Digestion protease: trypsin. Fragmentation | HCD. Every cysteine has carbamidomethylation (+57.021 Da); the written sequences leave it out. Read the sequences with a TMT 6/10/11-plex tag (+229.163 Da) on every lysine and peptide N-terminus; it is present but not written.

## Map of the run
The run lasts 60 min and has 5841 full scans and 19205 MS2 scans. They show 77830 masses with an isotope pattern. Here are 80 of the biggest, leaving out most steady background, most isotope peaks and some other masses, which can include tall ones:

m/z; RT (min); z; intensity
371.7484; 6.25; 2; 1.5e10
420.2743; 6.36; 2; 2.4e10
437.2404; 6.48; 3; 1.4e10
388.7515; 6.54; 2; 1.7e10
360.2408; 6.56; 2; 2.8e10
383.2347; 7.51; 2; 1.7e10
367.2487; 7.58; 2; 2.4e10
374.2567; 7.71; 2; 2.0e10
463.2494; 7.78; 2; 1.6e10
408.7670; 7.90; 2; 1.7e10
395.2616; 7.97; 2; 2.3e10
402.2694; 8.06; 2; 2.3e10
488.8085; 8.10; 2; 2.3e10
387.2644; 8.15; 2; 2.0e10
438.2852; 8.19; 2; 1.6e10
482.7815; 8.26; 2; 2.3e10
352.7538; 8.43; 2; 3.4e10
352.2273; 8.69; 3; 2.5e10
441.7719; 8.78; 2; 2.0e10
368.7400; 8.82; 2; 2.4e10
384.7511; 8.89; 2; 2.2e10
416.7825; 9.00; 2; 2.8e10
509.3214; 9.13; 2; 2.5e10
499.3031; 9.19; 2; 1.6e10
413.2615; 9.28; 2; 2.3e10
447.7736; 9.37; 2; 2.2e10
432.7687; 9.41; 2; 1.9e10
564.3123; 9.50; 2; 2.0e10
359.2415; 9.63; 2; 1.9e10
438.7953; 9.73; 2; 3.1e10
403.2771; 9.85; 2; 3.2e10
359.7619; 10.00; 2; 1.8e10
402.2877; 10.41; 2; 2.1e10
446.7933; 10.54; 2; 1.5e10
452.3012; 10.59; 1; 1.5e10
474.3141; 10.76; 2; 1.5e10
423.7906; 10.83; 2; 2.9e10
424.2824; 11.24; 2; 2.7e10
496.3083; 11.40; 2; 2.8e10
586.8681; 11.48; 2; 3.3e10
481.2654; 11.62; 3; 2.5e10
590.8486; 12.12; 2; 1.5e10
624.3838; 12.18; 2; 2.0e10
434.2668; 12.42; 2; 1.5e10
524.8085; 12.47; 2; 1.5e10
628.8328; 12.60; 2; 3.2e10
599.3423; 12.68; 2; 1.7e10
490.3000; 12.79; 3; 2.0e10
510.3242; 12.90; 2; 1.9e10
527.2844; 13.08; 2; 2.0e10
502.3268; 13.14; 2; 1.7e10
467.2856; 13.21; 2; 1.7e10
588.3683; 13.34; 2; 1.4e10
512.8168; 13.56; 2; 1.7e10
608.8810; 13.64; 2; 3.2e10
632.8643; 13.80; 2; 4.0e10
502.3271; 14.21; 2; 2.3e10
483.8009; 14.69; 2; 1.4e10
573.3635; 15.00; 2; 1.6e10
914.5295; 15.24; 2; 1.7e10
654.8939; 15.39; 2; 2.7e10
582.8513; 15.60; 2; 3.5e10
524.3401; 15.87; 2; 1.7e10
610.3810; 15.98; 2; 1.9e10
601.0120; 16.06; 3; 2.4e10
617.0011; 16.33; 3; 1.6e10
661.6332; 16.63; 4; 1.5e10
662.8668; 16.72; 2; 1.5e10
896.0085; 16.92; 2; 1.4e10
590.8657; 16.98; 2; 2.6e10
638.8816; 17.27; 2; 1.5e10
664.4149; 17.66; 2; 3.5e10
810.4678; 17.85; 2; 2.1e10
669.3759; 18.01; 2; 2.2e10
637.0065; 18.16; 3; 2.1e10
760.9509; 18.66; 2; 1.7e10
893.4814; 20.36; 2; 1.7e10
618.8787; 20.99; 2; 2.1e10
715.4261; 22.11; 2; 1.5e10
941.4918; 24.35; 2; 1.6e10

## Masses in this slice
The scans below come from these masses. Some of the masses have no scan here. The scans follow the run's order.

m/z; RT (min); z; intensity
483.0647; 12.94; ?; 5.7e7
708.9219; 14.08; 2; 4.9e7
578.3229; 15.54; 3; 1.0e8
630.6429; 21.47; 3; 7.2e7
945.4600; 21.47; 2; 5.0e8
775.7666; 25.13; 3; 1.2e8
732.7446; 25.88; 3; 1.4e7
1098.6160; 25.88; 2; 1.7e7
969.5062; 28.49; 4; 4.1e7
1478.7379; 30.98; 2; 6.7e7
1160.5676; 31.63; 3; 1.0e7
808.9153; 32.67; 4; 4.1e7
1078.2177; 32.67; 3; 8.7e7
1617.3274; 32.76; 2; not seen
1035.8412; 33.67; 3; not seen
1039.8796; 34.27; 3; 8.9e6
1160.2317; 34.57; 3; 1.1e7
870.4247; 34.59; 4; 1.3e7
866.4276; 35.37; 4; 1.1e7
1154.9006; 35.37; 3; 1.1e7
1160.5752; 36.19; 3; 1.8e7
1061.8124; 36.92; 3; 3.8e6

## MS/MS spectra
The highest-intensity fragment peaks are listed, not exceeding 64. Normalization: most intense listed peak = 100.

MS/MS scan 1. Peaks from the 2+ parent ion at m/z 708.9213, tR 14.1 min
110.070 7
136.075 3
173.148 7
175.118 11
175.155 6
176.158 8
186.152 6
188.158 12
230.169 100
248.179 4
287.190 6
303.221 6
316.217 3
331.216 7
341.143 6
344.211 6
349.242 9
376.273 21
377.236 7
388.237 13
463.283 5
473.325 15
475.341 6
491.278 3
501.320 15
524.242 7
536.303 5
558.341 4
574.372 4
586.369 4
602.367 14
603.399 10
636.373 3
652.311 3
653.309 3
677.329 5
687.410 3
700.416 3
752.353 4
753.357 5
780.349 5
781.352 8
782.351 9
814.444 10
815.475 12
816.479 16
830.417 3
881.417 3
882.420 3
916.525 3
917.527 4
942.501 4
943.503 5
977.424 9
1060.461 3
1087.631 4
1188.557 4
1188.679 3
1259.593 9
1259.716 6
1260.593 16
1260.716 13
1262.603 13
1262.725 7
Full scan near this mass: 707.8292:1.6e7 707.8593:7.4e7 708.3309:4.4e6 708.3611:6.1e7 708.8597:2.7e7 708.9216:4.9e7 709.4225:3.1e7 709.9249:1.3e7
Likeliest peptide: TGLTPDQVK (99%)
Explained peaks:
| m/z | ion |
|---|---|
| 230.169 | intact tag |
| 376.273 | y1 |
| 501.320 | b3 |
| 473.325 | a3 |
| 602.367 | b4 |
| 388.237 | b2 |
| 815.475 | y5 |
| 814.444 | b6 |
| 603.399 | y3 |
| 331.216 | b1 |
| 475.341 | y2 |
| 341.143 | internal PDQ |
| 303.221 | a1 |
| 574.372 | a4 |
| 917.527 | y6 13C |
| 942.501 | b7 |
| 586.369 | y3-NH3 |
| 916.525 | y6 |
| 700.416 | y4-H2O |

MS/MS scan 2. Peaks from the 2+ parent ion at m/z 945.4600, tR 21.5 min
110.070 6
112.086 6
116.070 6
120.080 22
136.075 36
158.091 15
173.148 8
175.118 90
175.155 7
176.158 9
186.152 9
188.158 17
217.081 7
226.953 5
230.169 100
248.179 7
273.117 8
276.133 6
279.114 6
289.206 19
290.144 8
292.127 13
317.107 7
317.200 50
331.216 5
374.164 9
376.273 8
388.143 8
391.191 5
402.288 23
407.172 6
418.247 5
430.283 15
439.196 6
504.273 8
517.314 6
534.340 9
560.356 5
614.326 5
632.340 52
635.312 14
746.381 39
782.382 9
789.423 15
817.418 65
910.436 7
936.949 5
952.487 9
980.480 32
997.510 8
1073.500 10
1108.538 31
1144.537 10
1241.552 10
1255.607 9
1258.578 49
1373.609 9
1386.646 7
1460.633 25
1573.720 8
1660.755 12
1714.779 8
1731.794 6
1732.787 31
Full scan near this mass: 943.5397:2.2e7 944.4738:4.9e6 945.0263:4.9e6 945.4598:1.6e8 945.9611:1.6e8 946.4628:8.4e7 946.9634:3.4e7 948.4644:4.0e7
Likeliest peptide: SISDNAYQFMLTDR (99%)
Explained peaks:
| m/z | ion |
|---|---|
| 230.169 | intact tag |
| 175.118 | y1 |
| 817.418 | b6 |
| 632.340 | b4 |
| 317.200 | b1 |
| 1258.578 | y10 |
| 746.381 | b5 |
| 136.075 | imm. Y |
| 980.480 | b7 |
| 1108.538 | b8 |
| 1460.633 | y12 |
| 402.288 | a2 |
| 120.080 | imm. F |
| 289.206 | a1 |
| 430.283 | b2 |
| 789.423 | a6 |
| 158.091 | y1-NH3 |
| 635.312 | y5 |
| 292.127 | internal YQ |
| 1241.552 | y10-NH3 |
| 1073.500 | y8 |
| 1144.537 | y9 |
| 374.164 | y3-NH3 |
| 782.382 | y6 |
| 1373.609 | y11 |
| 952.487 | a7 |
| 1255.607 | b9 |
| 504.273 | y4 |
| 273.117 | y2-NH3 |
| 290.144 | y2 |
| 1573.720 | y13 |
| 388.143 | internal SDNA |
| 910.436 | y7 |
| 317.107 | internal SDN |
| 217.081 | internal TD |
| 1386.646 | b10 |
| 517.314 | b3 |
| 439.196 | internal YQF |
| 112.086 | imm. R-NH3 |
| 407.172 | internal QFM |
| 279.114 | internal FM |
| 276.133 | internal QF |
| 614.326 | b4-H2O |
| 391.191 | y3 |
| 936.949 | precursor-NH3 2+ |

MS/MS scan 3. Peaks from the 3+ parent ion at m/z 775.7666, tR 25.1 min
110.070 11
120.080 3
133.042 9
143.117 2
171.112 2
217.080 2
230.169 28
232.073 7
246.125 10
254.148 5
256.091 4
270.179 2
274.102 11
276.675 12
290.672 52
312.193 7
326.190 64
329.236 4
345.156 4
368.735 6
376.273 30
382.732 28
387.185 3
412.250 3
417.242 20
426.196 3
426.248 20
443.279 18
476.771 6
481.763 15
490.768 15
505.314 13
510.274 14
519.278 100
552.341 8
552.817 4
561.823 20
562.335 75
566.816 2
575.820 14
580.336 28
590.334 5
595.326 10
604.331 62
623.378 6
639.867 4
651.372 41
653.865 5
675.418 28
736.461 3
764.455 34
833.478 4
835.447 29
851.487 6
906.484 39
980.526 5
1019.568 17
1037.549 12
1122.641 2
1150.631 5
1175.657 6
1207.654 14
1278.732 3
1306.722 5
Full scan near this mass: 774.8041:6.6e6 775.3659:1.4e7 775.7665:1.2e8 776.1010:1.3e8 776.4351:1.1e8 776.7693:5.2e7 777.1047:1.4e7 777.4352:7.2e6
Likeliest peptide: VNHALSEGLGVIACIGEK (99%)
Explained peaks:
| m/z | ion |
|---|---|
| 519.278 | b8 2+ |
| 562.335 | y3 |
| 326.190 | b4 2+ |
| 604.331 | b10 2+ |
| 290.672 | b3 2+ |
| 651.372 | b4 |
| 906.484 | y6 |
| 764.455 | b5 |
| 376.273 | y1 |
| 835.447 | y5 |
| 675.418 | y4 |
| 382.732 | b5 2+ |
| 230.169 | intact tag |
| 580.336 | b3 |
| 417.242 | b6-H2O 2+ |
| 426.248 | b6 2+ |
| 443.279 | b2 |
| 1019.568 | y7 |
| 490.768 | b7 2+ |
| 481.763 | b7-H2O 2+ |
| 1207.654 | b10 |
| 575.820 | b9 2+ |
| 510.274 | b8-H2O 2+ |
| 505.314 | y2 |
| 1037.549 | b8 |
| 110.070 | imm. H |
| 274.102 | internal SEG |
| 595.326 | b10-H2O 2+ |
| 133.042 | imm. C(cam) |
| 552.341 | a3 |
| 232.073 | internal AC |
| 623.378 | a4 |
| 851.487 | b6 |
| 1175.657 | y9 |
| 980.526 | b7 |
| 653.865 | b11 2+ |
| 1150.631 | b9 |
| 1306.722 | b11 |
| 329.236 | b1 |
| 345.156 | internal IAC |
| 256.091 | internal SEG-H2O |
| 833.478 | b6-H2O |
| 387.185 | internal LSEG |
| 736.461 | a5 |
| 1278.732 | a11 |
| 143.117 | internal GL-CO |
| 171.112 | internal GL |
| 1122.641 | a9 |
| 566.816 | b9-H2O 2+ |
| 270.179 | internal LGV |
| 217.080 | internal SE |

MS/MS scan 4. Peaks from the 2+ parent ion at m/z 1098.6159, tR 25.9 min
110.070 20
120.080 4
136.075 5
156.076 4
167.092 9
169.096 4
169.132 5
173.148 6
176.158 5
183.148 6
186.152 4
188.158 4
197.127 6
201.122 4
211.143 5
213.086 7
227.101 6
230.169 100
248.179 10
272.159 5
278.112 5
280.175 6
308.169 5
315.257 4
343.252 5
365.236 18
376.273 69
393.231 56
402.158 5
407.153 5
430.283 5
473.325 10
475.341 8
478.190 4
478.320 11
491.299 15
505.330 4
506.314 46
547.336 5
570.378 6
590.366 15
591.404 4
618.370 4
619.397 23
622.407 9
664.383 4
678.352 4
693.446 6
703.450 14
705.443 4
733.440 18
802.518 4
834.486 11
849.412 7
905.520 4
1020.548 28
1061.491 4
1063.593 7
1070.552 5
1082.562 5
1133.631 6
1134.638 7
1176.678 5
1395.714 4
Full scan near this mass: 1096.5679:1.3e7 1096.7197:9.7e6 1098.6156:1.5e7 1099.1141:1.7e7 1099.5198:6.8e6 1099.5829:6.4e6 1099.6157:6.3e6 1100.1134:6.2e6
Likeliest peptide: YIINTADICTVIVDK (99%)
Explained peaks:
| m/z | ion |
|---|---|
| 230.169 | intact tag |
| 376.273 | y1 |
| 393.231 | b1 |
| 506.314 | b2 |
| 1020.548 | b7 |
| 619.397 | b3 |
| 365.236 | a1 |
| 733.440 | b4 |
| 491.299 | y2 |
| 590.366 | y3 |
| 703.450 | y4 |
| 478.320 | a2 |
| 834.486 | b5 |
| 1063.593 | y7 |
| 1134.638 | b8 13C |
| 1133.631 | b8 |
| 136.075 | imm. Y |
| 1176.678 | y8 |
| 402.158 | internal NTAD |
| 802.518 | y5 |
| 705.443 | a4 |
| 905.520 | b6 |
| 591.404 | a3 |
| 201.122 | internal TV |

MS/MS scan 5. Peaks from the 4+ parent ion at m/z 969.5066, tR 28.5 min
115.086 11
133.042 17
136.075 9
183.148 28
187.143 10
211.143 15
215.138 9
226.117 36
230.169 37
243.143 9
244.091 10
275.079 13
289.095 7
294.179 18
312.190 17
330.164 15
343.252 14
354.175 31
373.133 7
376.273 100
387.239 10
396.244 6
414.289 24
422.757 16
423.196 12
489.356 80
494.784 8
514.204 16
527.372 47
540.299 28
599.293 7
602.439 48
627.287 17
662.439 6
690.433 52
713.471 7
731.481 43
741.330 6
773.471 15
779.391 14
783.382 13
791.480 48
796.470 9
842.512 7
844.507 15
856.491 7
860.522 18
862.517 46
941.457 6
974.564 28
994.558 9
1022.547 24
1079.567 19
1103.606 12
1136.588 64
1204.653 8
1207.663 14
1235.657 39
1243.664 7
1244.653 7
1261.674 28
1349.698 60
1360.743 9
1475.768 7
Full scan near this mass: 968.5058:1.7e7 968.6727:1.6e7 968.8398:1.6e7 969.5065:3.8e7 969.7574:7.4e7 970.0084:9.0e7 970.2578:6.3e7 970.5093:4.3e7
Likeliest peptide: LALYTACGGVNPQQCLPITLDVGTENEELLK (99%)
Explained peaks:
| m/z | ion |
|---|---|
| 376.273 | y1 |
| 489.356 | y2 |
| 1136.588 | b9 |
| 1349.698 | b11 |
| 690.433 | b4 |
| 602.439 | y3 |
| 791.480 | b5 |
| 527.372 | b3 |
| 862.517 | b6 |
| 731.481 | y4 |
| 1235.657 | b10 |
| 230.169 | intact tag |
| 226.117 | internal PQ |
| 354.175 | internal PQQ |
| 974.564 | y6 |
| 183.148 | internal LP-CO |
| 1261.674 | y9 |
| 540.299 | internal PITLD |
| 414.289 | b2 |
| 1022.547 | b7 |
| 1079.567 | b8 |
| 860.522 | y5 |
| 294.179 | internal PIT-H2O |
| 312.190 | internal PIT |
| 627.287 | internal PQQCL |
| 133.042 | imm. C(cam) |
| 514.204 | internal PQQC |
| 211.143 | internal LP |
| 844.507 | b6-H2O |
| 773.471 | b5-H2O |
| 330.164 | internal TLD |
| 343.252 | b1 |
| 1207.663 | a10 |
| 275.079 | internal CGG |
| 1103.606 | y7 |
| 187.143 | internal IT-CO |
| 244.091 | internal EN |
| 136.075 | imm. Y |
| 215.138 | internal IT |
| 994.558 | a7 |
| 1360.743 | y10 |
| 1204.653 | y8 |
| 373.133 | internal ENE |
| 1244.653 | y9-NH3 |
| 842.512 | y5-H2O |
| 1243.664 | y9-H2O |
| 289.095 | internal QC |
| 1475.768 | y11 |
| 713.471 | y4-H2O |
| 662.439 | a4 |

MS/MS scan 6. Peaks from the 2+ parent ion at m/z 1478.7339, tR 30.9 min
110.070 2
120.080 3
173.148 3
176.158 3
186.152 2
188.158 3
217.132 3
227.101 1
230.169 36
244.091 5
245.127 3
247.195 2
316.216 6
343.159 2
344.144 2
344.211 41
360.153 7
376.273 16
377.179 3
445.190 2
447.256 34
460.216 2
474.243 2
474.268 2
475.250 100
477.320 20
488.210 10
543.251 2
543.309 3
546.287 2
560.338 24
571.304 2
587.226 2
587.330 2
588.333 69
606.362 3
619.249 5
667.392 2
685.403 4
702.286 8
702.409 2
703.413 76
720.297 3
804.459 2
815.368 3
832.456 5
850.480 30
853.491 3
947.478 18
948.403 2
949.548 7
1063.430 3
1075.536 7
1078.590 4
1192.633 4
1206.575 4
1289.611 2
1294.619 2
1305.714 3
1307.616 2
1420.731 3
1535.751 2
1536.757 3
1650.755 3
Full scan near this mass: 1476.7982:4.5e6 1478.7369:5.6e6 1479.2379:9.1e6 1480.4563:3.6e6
Likeliest peptide: NMIPFDQMTIDDLNEVFPETK picked at isotope +1 (99%)
Explained peaks:
| m/z | ion |
|---|---|
| 475.250 | b2 |
| 703.413 | y4 |
| 588.333 | b3 |
| 344.211 | b1 |
| 230.169 | intact tag |
| 447.256 | a2 |
| 850.480 | y5 |
| 560.338 | a3 |
| 477.320 | y2 |
| 947.478 | b6 |
| 376.273 | y1 |
| 488.210 | internal PFDQ |
| 360.153 | internal PFD |
| 1075.536 | b7 |
| 949.548 | y6 |
| 316.216 | a1 |
| 832.456 | b5 |
| 619.249 | internal PFDQM |
| 244.091 | internal DQ |
| 1192.633 | y8 |
| 1206.575 | b8 |
| 1078.590 | y7 |
| 685.403 | y4-H2O |
| 217.132 | internal PF-CO |
| 720.297 | internal PFDQMT |
| 1305.714 | y9 |
| 606.362 | y3 |
| 1650.755 | b12 |
| 120.080 | imm. F |
| 245.127 | internal PF |
| 571.304 | b3-NH3 |
| 804.459 | a5 |
| 1307.616 | b9 |
| 343.159 | internal DLN |
| 1289.611 | b9-H2O |
| 445.190 | internal TIDD |
| 344.144 | internal IDD |
| 227.101 | internal PE |

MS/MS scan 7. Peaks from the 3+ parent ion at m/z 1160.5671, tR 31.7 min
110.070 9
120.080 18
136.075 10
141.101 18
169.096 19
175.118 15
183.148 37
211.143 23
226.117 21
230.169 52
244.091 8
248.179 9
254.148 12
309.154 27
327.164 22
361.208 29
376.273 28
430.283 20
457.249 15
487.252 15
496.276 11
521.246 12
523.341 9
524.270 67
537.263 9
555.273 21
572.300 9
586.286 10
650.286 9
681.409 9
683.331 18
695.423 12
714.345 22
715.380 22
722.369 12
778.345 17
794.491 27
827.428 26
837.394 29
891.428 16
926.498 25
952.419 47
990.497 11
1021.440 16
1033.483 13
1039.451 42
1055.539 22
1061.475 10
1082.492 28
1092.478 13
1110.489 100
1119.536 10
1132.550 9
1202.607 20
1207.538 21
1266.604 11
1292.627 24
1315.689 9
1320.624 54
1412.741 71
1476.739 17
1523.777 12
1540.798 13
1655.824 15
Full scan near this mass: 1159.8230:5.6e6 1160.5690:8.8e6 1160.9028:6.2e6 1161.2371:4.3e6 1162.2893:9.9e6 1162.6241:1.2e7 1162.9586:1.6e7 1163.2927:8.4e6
Likeliest peptide: MYPTDDSAPLPAGTLDQPLFEVIQEAM(+15.99)QR picked at isotope +1 (99%)
Explained peaks:
| m/z | ion |
|---|---|
| 1110.489 | b8 |
| 1412.741 | y12-CH4SO |
| 524.270 | b2 |
| 1320.624 | b10 |
| 230.169 | intact tag |
| 952.419 | b6 |
| 1039.451 | b7 |
| 183.148 | internal PL-CO |
| 837.394 | b5 |
| 361.208 | b1 |
| 1082.492 | a8 |
| 827.428 | y7-CH4SO |
| 926.498 | y8-CH4SO |
| 1292.627 | a10 |
| 211.143 | internal PL |
| 1055.539 | y9-CH4SO |
| 327.164 | internal PAGT |
| 714.345 | y6-CH4SO |
| 555.273 | internal PAGTLD |
| 1207.538 | b9 |
| 226.117 | internal QP |
| 1202.607 | y10-CH4SO |
| 169.096 | internal AP |
| 120.080 | imm. F |
| 141.101 | internal AP-CO |
| 778.345 | y6 |
| 1476.739 | y12 |
| 1021.440 | b7-H2O |
| 891.428 | y7 |
| 487.252 | internal PLFE |
| 457.249 | y4-CH4SO |
| 175.118 | y1 |
| 1655.824 | y14-CH4SO |
| 1092.478 | b8-H2O |
| 1540.798 | y13-CH4SO |
| 521.246 | y4 |
| 722.369 | b4 |
| 496.276 | a2 |
| 990.497 | y8 |
| 1266.604 | y10 |
| 1119.536 | y9 |
| 136.075 | imm. Y |
| 586.286 | y5-CH4SO |
| 1315.689 | y11-CH4SO |
| 650.286 | y5 |
| 244.091 | internal DQ |

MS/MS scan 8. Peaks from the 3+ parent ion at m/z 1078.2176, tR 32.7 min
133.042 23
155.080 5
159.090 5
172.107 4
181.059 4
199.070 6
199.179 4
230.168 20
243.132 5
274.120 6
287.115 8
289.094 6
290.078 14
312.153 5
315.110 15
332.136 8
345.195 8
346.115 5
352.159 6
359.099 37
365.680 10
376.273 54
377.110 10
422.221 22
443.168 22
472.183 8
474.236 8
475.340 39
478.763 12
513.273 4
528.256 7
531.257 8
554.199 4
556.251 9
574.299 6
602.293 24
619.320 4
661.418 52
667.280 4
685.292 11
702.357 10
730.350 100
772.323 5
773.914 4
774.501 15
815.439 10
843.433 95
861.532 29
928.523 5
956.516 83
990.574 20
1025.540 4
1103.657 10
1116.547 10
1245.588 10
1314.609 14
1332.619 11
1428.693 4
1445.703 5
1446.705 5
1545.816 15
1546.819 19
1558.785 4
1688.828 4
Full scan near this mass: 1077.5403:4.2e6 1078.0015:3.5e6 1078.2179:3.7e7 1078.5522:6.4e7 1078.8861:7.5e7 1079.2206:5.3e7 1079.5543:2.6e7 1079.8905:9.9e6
Likeliest peptide: DEGAQLLCESLLEPGCQLESLWVK (99%)
Explained peaks:
| m/z | ion |
|---|---|
| 730.350 | b5 |
| 843.433 | b6 |
| 956.516 | b7 |
| 376.273 | y1 |
| 661.418 | y3 |
| 475.340 | y2 |
| 359.099 | internal CES-H2O |
| 861.532 | y5 |
| 602.293 | b4 |
| 133.042 | imm. C(cam) |
| 443.168 | internal PGCQ |
| 230.168 | intact tag |
| 990.574 | y6 |
| 1546.819 | y11 13C |
| 774.501 | y4 |
| 315.110 | internal PGC |
| 1545.816 | y11 |
| 290.078 | internal CE |
| 1314.609 | b10-H2O |
| 1332.619 | b10 |
| 685.292 | internal PGCQLE |
| 377.110 | internal CES |
| 1103.657 | y7 |
| 1116.547 | b8 |
| 1245.588 | b9 |
| 815.439 | a6 |
| 702.357 | a5 |
| 556.251 | internal PGCQL |
| 531.257 | b3 |
| 345.195 | b1 |
| 474.236 | b2 |
| 289.094 | internal CQ |
| 574.299 | a4 |
| 274.120 | internal LC |
| 243.132 | internal LE |
| 1446.705 | b11 13C |
| 928.523 | a7 |
| 1445.703 | b11 |
| 155.080 | internal PG |
| 159.090 | imm. W |
| 346.115 | internal GCQ |
| 1558.785 | b12 |

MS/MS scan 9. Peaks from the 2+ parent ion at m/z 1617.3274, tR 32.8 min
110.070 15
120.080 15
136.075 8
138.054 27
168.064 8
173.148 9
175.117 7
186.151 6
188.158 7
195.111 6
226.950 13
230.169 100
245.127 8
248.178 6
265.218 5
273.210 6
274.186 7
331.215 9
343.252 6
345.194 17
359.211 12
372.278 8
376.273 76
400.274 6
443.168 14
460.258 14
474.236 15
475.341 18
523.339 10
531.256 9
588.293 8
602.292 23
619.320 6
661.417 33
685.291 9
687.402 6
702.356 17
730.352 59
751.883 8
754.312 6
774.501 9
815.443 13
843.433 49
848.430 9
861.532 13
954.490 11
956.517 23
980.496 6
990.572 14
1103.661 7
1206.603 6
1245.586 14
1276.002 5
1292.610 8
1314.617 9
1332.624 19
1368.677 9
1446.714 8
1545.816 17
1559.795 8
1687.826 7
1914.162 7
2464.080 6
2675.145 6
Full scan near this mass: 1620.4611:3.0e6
Likeliest peptide: DEGAQLLCESLLEPGCQLESLWVK picked at isotope +1 (99%)
Explained peaks:
| m/z | ion |
|---|---|
| 230.169 | intact tag |
| 376.273 | y1 |
| 730.352 | b5 |
| 843.433 | b6 |
| 661.417 | y3 |
| 956.517 | b7 |
| 602.292 | b4 |
| 1332.624 | b10 |
| 475.341 | y2 |
| 702.356 | a5 |
| 345.194 | b1 |
| 1545.816 | y11 |
| 474.236 | b2 |
| 443.168 | internal PGCQ |
| 1245.586 | b9 |
| 990.572 | y6 |
| 861.532 | y5 |
| 815.443 | a6 |
| 1314.617 | b10-H2O |
| 774.501 | y4 |
| 685.291 | internal PGCQLE |
| 531.256 | b3 |
| 1103.661 | y7 |
| 1687.826 | b13 |

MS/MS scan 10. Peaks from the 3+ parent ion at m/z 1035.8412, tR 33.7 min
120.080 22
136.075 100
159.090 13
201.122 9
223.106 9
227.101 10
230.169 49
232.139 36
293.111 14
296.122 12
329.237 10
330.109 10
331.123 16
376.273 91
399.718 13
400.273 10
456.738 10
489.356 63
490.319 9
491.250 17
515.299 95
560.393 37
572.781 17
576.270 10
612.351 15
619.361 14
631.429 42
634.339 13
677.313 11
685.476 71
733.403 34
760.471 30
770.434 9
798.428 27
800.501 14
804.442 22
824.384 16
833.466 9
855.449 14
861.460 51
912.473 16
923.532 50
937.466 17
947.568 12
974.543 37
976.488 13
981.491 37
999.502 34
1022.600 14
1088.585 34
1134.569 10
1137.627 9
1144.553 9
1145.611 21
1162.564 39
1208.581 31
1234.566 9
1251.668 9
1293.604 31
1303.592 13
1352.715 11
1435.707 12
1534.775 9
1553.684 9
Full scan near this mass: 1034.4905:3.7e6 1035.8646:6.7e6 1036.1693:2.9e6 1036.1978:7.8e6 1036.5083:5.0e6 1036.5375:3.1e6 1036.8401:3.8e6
Likeliest peptide: VADPWGGSYMMESLTNDVYEAALK (99%)
Explained peaks:
| m/z | ion |
|---|---|
| 136.075 | imm. Y |
| 515.299 | b3 |
| 376.273 | y1 |
| 489.356 | y2 |
| 923.532 | y6 |
| 230.169 | intact tag |
| 631.429 | y4 |
| 1162.564 | b9 |
| 981.491 | b8-H2O |
| 560.393 | y3 |
| 999.502 | b8 |
| 733.403 | y11 2+ |
| 1293.604 | b10 |
| 760.471 | y5 |
| 798.428 | b5 |
| 912.473 | b7 |
| 331.123 | internal TND |
| 612.351 | b4 |
| 293.111 | internal YE |
| 1022.600 | y7 |
| 855.449 | b6 |
| 159.090 | imm. W |
| 1352.715 | y10 |
| 400.273 | b2 |
| 329.237 | b1 |
| 1134.569 | a9 |
| 1251.668 | y9 |
| 1553.684 | b12 |
| 770.434 | a5 |
| 201.122 | internal SL |
| 1144.553 | b9-H2O |
| 1137.627 | y8 |
Likely also present: TVGM(+15.99)VAGDEESYEVFADLFDPVIK (3+, m/z 1035.86): b4 634.339, y4 685.476, y5 800.501, b6 804.442, b7 861.460, y6 947.568, b8 976.488, b10 1234.566

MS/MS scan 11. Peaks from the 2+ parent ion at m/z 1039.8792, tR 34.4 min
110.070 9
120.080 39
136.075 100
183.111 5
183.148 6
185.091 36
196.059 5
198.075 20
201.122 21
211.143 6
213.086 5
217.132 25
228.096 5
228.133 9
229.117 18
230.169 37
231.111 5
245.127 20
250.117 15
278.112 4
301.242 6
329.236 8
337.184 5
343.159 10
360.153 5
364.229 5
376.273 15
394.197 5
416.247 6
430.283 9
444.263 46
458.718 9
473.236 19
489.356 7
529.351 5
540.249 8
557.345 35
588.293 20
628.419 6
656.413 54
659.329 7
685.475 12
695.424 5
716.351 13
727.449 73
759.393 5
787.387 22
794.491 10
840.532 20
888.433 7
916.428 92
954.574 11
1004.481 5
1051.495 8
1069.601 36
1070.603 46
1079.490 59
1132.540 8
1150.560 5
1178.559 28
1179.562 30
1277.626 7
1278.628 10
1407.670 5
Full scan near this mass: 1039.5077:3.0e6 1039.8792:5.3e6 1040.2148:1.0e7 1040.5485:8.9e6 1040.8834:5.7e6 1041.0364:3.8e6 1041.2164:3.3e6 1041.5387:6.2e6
Likeliest peptide: no confident match

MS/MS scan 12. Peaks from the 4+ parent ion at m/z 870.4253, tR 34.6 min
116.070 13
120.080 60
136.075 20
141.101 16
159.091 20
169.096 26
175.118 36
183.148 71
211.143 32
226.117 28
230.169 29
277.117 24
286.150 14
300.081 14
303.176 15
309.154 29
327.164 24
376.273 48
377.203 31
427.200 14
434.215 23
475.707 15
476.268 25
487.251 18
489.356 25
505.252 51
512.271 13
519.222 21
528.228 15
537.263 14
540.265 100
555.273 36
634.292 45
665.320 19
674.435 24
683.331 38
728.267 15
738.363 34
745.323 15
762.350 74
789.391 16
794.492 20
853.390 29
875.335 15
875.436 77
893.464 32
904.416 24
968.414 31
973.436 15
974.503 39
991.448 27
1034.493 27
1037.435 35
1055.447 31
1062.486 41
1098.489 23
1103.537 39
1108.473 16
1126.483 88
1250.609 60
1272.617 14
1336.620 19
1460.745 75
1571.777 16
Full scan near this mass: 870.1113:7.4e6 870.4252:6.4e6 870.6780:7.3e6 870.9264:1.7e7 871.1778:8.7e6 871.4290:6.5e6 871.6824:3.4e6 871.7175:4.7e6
Likeliest peptide: M(+15.99)YPTDDSAPLPAGTLDQPLFEVIQEAMQR (99%)
Explained peaks:
| m/z | ion |
|---|---|
| 540.265 | b2 |
| 1126.483 | b8 |
| 875.436 | y7 |
| 1460.745 | y12 |
| 762.350 | y6 |
| 183.148 | internal PL-CO |
| 1250.609 | y10 |
| 120.080 | imm. F |
| 505.252 | y4 |
| 634.292 | y5 |
| 1062.486 | b8-CH4SO |
| 974.503 | y8 |
| 1103.537 | y9 |
| 175.118 | y1 |
| 555.273 | internal PAGTLD |
| 1037.435 | b7-H2O |
| 738.363 | b4 |
| 211.143 | internal PL |
| 968.414 | b6 |
| 1055.447 | b7 |
| 377.203 | b1 |
| 853.390 | b5 |
| 230.169 | intact tag |
| 226.117 | internal QP |
| 991.448 | b7-CH4SO |
| 169.096 | internal AP |
| 476.268 | b2-CH4SO |
| 277.117 | internal FE |
| 904.416 | b6-CH4SO |
| 327.164 | internal PAGT |
| 434.215 | y3 |
| 1098.489 | a8 |
| 136.075 | imm. Y |
| 1336.620 | b10 |
| 487.251 | internal PLFE |
| 1108.473 | b8-H2O |
| 789.391 | b5-CH4SO |
| 141.101 | internal AP-CO |
| 1571.777 | y13-NH3 |
| 745.323 | y6-NH3 |
| 303.176 | y2 |
| 1272.617 | b10-CH4SO |
| 286.150 | y2-NH3 |
| 512.271 | a2 |

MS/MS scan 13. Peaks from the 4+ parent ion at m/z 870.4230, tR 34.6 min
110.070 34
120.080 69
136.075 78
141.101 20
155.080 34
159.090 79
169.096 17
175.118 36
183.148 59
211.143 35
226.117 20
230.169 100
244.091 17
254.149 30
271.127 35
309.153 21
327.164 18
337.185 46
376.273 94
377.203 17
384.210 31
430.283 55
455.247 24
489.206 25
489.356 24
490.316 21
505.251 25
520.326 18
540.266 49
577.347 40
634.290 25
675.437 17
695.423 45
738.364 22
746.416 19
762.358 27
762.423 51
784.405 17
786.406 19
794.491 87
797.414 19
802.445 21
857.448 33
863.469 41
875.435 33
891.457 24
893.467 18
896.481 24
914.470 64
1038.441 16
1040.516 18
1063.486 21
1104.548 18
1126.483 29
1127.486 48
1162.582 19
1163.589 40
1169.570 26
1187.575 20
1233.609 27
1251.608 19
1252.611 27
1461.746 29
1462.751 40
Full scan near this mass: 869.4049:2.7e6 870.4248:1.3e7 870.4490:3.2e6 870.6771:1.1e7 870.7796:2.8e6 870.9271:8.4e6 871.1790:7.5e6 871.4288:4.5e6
The same precursor as scan 12 and at about the same time. Shared peaks include that scan's b2, b4, b8, y1, y4, y5, y6 and y7.
Likeliest peptide: M(+15.99)YPTDDSAPLPAGTLDQPLFEVIQEAMQR (90%)
Explained peaks:
| m/z | ion |
|---|---|
| 230.169 | intact tag |
| 136.075 | imm. Y |
| 120.080 | imm. F |
| 540.266 | b2 |
| 175.118 | y1 |
| 875.435 | y7 |
| 1126.483 | b8 |
| 762.358 | y6 |
| 634.290 | y5 |
| 505.251 | y4 |
| 738.364 | b4 |
| 226.117 | internal PAG |
| 327.164 | internal PAGT |
| 377.203 | b1 |

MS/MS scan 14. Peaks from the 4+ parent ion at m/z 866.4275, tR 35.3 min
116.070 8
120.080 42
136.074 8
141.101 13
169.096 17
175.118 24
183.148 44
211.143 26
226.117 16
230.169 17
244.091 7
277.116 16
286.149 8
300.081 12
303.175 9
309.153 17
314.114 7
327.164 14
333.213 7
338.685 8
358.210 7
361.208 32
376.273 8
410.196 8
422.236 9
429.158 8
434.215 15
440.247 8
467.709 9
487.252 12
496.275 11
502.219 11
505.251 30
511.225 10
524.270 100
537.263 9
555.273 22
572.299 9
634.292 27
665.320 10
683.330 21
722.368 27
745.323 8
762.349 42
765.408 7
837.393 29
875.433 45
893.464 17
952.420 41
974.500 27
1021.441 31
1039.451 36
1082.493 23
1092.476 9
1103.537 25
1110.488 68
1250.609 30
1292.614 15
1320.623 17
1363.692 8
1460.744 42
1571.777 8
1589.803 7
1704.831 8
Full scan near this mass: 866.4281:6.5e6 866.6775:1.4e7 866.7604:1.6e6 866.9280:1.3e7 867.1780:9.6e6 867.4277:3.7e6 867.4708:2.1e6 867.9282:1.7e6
Relative to scan 13, the neutral mass is about 15.98 Da lighter. Recurring here: scan 13's y1, y4, y5, y6 and y7. Shifted by that mass: that scan's b4 to 722.368, b8 to 1110.488.
Likeliest peptide: MYPTDDSAPLPAGTLDQPLFEVIQEAMQR (99%)
Explained peaks:
| m/z | ion |
|---|---|
| 524.270 | b2 |
| 1110.488 | b8 |
| 875.433 | y7 |
| 183.148 | internal PL-CO |
| 120.080 | imm. F |
| 762.349 | y6 |
| 1460.744 | y12 |
| 952.420 | b6 |
| 1039.451 | b7 |
| 361.208 | b1 |
| 1021.441 | b7-H2O |
| 1250.609 | y10 |
| 505.251 | y4 |
| 837.393 | b5 |
| 634.292 | y5 |
| 974.500 | y8 |
| 722.368 | b4 |
| 211.143 | internal PL |
| 1103.537 | y9 |
| 175.118 | y1 |
| 1082.493 | a8 |
| 555.273 | internal PAGTLD |
| 1320.623 | b10 |
| 230.169 | intact tag |
| 169.096 | internal AP |
| 277.116 | internal FE |
| 226.117 | internal QP |
| 434.215 | y3 |
| 327.164 | internal PAGT |
| 141.101 | internal AP-CO |
| 487.252 | internal PLFE |
| 496.275 | a2 |
| 1092.476 | b8-H2O |
| 303.175 | y2 |
| 286.149 | y2-NH3 |
| 429.158 | internal PTDD |
| 440.247 | internal PAGTL |
| 136.074 | imm. Y |
| 745.323 | y6-NH3 |
| 1363.692 | y11 |
| 1571.777 | y13-NH3 |
| 244.091 | internal DQ |
| 358.210 | internal PLF |
| 333.213 | a1 |

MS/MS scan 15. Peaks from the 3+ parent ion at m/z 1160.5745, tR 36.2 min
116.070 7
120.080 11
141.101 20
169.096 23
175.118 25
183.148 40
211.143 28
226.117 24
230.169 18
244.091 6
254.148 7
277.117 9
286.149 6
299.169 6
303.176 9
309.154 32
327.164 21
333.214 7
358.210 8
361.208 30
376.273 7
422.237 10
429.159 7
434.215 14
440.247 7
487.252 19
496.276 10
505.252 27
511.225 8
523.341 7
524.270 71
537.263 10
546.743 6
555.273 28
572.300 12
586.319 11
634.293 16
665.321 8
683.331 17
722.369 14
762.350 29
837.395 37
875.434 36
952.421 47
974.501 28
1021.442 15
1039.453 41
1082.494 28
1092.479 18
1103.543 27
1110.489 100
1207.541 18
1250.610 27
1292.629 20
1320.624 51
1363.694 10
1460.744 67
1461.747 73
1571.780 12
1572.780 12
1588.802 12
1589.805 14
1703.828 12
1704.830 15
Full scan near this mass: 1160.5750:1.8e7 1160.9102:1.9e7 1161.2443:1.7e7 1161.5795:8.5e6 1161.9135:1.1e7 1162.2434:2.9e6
Likeliest peptide: MYPTDDSAPLP(+15.99)AGTLDQPLFEVIQEAMQR picked at isotope +1 (90%)
Explained peaks:
| m/z | ion |
|---|---|
| 1110.489 | b8 |
| 1461.747 | y12 13C |
| 524.270 | b2 |
| 1460.744 | y12 |
| 1320.624 | b10 |
| 952.421 | b6 |
| 1039.453 | b7 |
| 183.148 | internal PL-CO |
| 837.395 | b5 |
| 875.434 | y7 |
| 361.208 | b1 |
| 762.350 | y6 |
| 211.143 | internal PL |
| 1082.494 | a8 |
| 974.501 | y8 |
| 505.252 | y4 |
| 1250.610 | y10 |
| 1103.543 | y9 |
| 175.118 | y1 |
| 226.117 | internal QP |
| 169.096 | internal AP |
| 141.101 | internal AP-CO |
| 1292.629 | a10 |
| 487.252 | internal PLFE |
| 230.169 | intact tag |
| 1207.541 | b9 |
| 1092.479 | b8-H2O |
| 634.293 | y5 |
| 1021.442 | b7-H2O |
| 1704.830 | y14 13C |
| 1589.805 | y13 13C |
| 434.215 | y3 |
| 722.369 | b4 |
| 1572.780 | y13-NH3 13C |
| 1703.828 | y14 |
| 1571.780 | y13-NH3 |
| 1588.802 | y13 |
| 586.319 | internal PLFEV |
| 120.080 | imm. F |
| 496.276 | a2 |
| 1363.694 | y11 |
| 277.117 | internal FE |
| 303.176 | y2 |
| 358.210 | internal PLF |
| 333.214 | a1 |
| 429.159 | internal PTDD |
| 286.149 | y2-NH3 |
| 244.091 | internal DQ |

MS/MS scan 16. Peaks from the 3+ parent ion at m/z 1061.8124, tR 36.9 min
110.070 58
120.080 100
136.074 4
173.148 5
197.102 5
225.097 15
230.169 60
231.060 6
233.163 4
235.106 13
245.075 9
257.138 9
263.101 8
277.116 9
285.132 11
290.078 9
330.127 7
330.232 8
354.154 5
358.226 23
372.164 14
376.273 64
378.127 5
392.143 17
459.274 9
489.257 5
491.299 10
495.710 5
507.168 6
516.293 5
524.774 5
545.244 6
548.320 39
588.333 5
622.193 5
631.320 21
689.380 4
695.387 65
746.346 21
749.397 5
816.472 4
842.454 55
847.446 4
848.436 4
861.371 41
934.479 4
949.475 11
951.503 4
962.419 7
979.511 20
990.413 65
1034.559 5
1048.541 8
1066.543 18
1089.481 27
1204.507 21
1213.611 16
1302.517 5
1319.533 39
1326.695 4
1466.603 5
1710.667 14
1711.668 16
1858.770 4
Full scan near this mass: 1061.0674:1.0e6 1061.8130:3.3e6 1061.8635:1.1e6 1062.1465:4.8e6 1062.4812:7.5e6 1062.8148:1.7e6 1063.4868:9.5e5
Likeliest peptide: QTGDDDEVDDFEDFIFSHFFGDK (99%)
Explained peaks:
| m/z | ion |
|---|---|
| 120.080 | imm. F |
| 695.387 | y4 |
| 990.413 | b7 |
| 376.273 | y1 |
| 230.169 | intact tag |
| 110.070 | imm. H |
| 842.454 | y5 |
| 861.371 | b6 |
| 548.320 | y3 |
| 1319.533 | b10 |
| 1089.481 | b8 |
| 358.226 | b1 |
| 746.346 | b5 |
| 631.320 | b4 |
| 1204.507 | b9 |
| 979.511 | y6 |
| 1066.543 | y7 |
| 392.143 | internal DFE |
| 1213.611 | y8 |
| 1711.668 | b13 13C |
| 225.097 | internal SH |
| 372.164 | internal FSH |
| 1710.667 | b13 |
| 235.106 | internal FS |
| 285.132 | internal HF |
| 491.299 | y2 |
| 257.138 | internal HF-CO |
| 277.116 | internal FE |
| 459.274 | b2 |
| 245.075 | internal DE |
| 330.232 | a1 |
| 263.101 | internal DF |
| 1048.541 | y7-H2O |
| 330.127 | internal VDD |
| 962.419 | a7 |
| 507.168 | internal DDFE |
| 231.060 | internal DD |
| 516.293 | b3 |
| 1466.603 | b11 |
| 197.102 | internal SH-CO |
| 1302.517 | b10-NH3 |
| 524.774 | y7-H2O 2+ |
| 378.127 | internal DDF |
| 354.154 | internal FSH-H2O |
| 1326.695 | y9 |

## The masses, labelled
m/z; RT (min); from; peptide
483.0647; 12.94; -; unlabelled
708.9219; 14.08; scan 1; TGLTPDQVK
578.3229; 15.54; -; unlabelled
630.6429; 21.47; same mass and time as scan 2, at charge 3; SISDNAYQFMLTDR
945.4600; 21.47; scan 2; SISDNAYQFMLTDR
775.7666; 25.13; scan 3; VNHALSEGLGVIACIGEK
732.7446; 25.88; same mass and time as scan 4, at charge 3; YIINTADICTVIVDK
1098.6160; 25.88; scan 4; YIINTADICTVIVDK
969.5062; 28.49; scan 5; LALYTACGGVNPQQCLPITLDVGTENEELLK
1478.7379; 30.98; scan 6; NMIPFDQMTIDDLNEVFPETK picked at isotope +1
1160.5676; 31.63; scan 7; MYPTDDSAPLPAGTLDQPLFEVIQEAM(+15.99)QR picked at isotope +1
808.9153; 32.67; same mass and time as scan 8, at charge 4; DEGAQLLCESLLEPGCQLESLWVK
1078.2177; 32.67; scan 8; DEGAQLLCESLLEPGCQLESLWVK
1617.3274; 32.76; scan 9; DEGAQLLCESLLEPGCQLESLWVK picked at isotope +1
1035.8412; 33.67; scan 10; VADPWGGSYMMESLTNDVYEAALK
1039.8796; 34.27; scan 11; unlabelled
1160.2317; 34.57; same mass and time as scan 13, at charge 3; M(+15.99)YPTDDSAPLPAGTLDQPLFEVIQEAMQR
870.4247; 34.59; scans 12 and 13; M(+15.99)YPTDDSAPLPAGTLDQPLFEVIQEAMQR
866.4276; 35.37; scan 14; MYPTDDSAPLPAGTLDQPLFEVIQEAMQR
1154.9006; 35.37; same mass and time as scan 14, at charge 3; MYPTDDSAPLPAGTLDQPLFEVIQEAMQR
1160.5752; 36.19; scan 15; MYPTDDSAPLP(+15.99)AGTLDQPLFEVIQEAMQR picked at isotope +1
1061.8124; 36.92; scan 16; QTGDDDEVDDFEDFIFSHFFGDK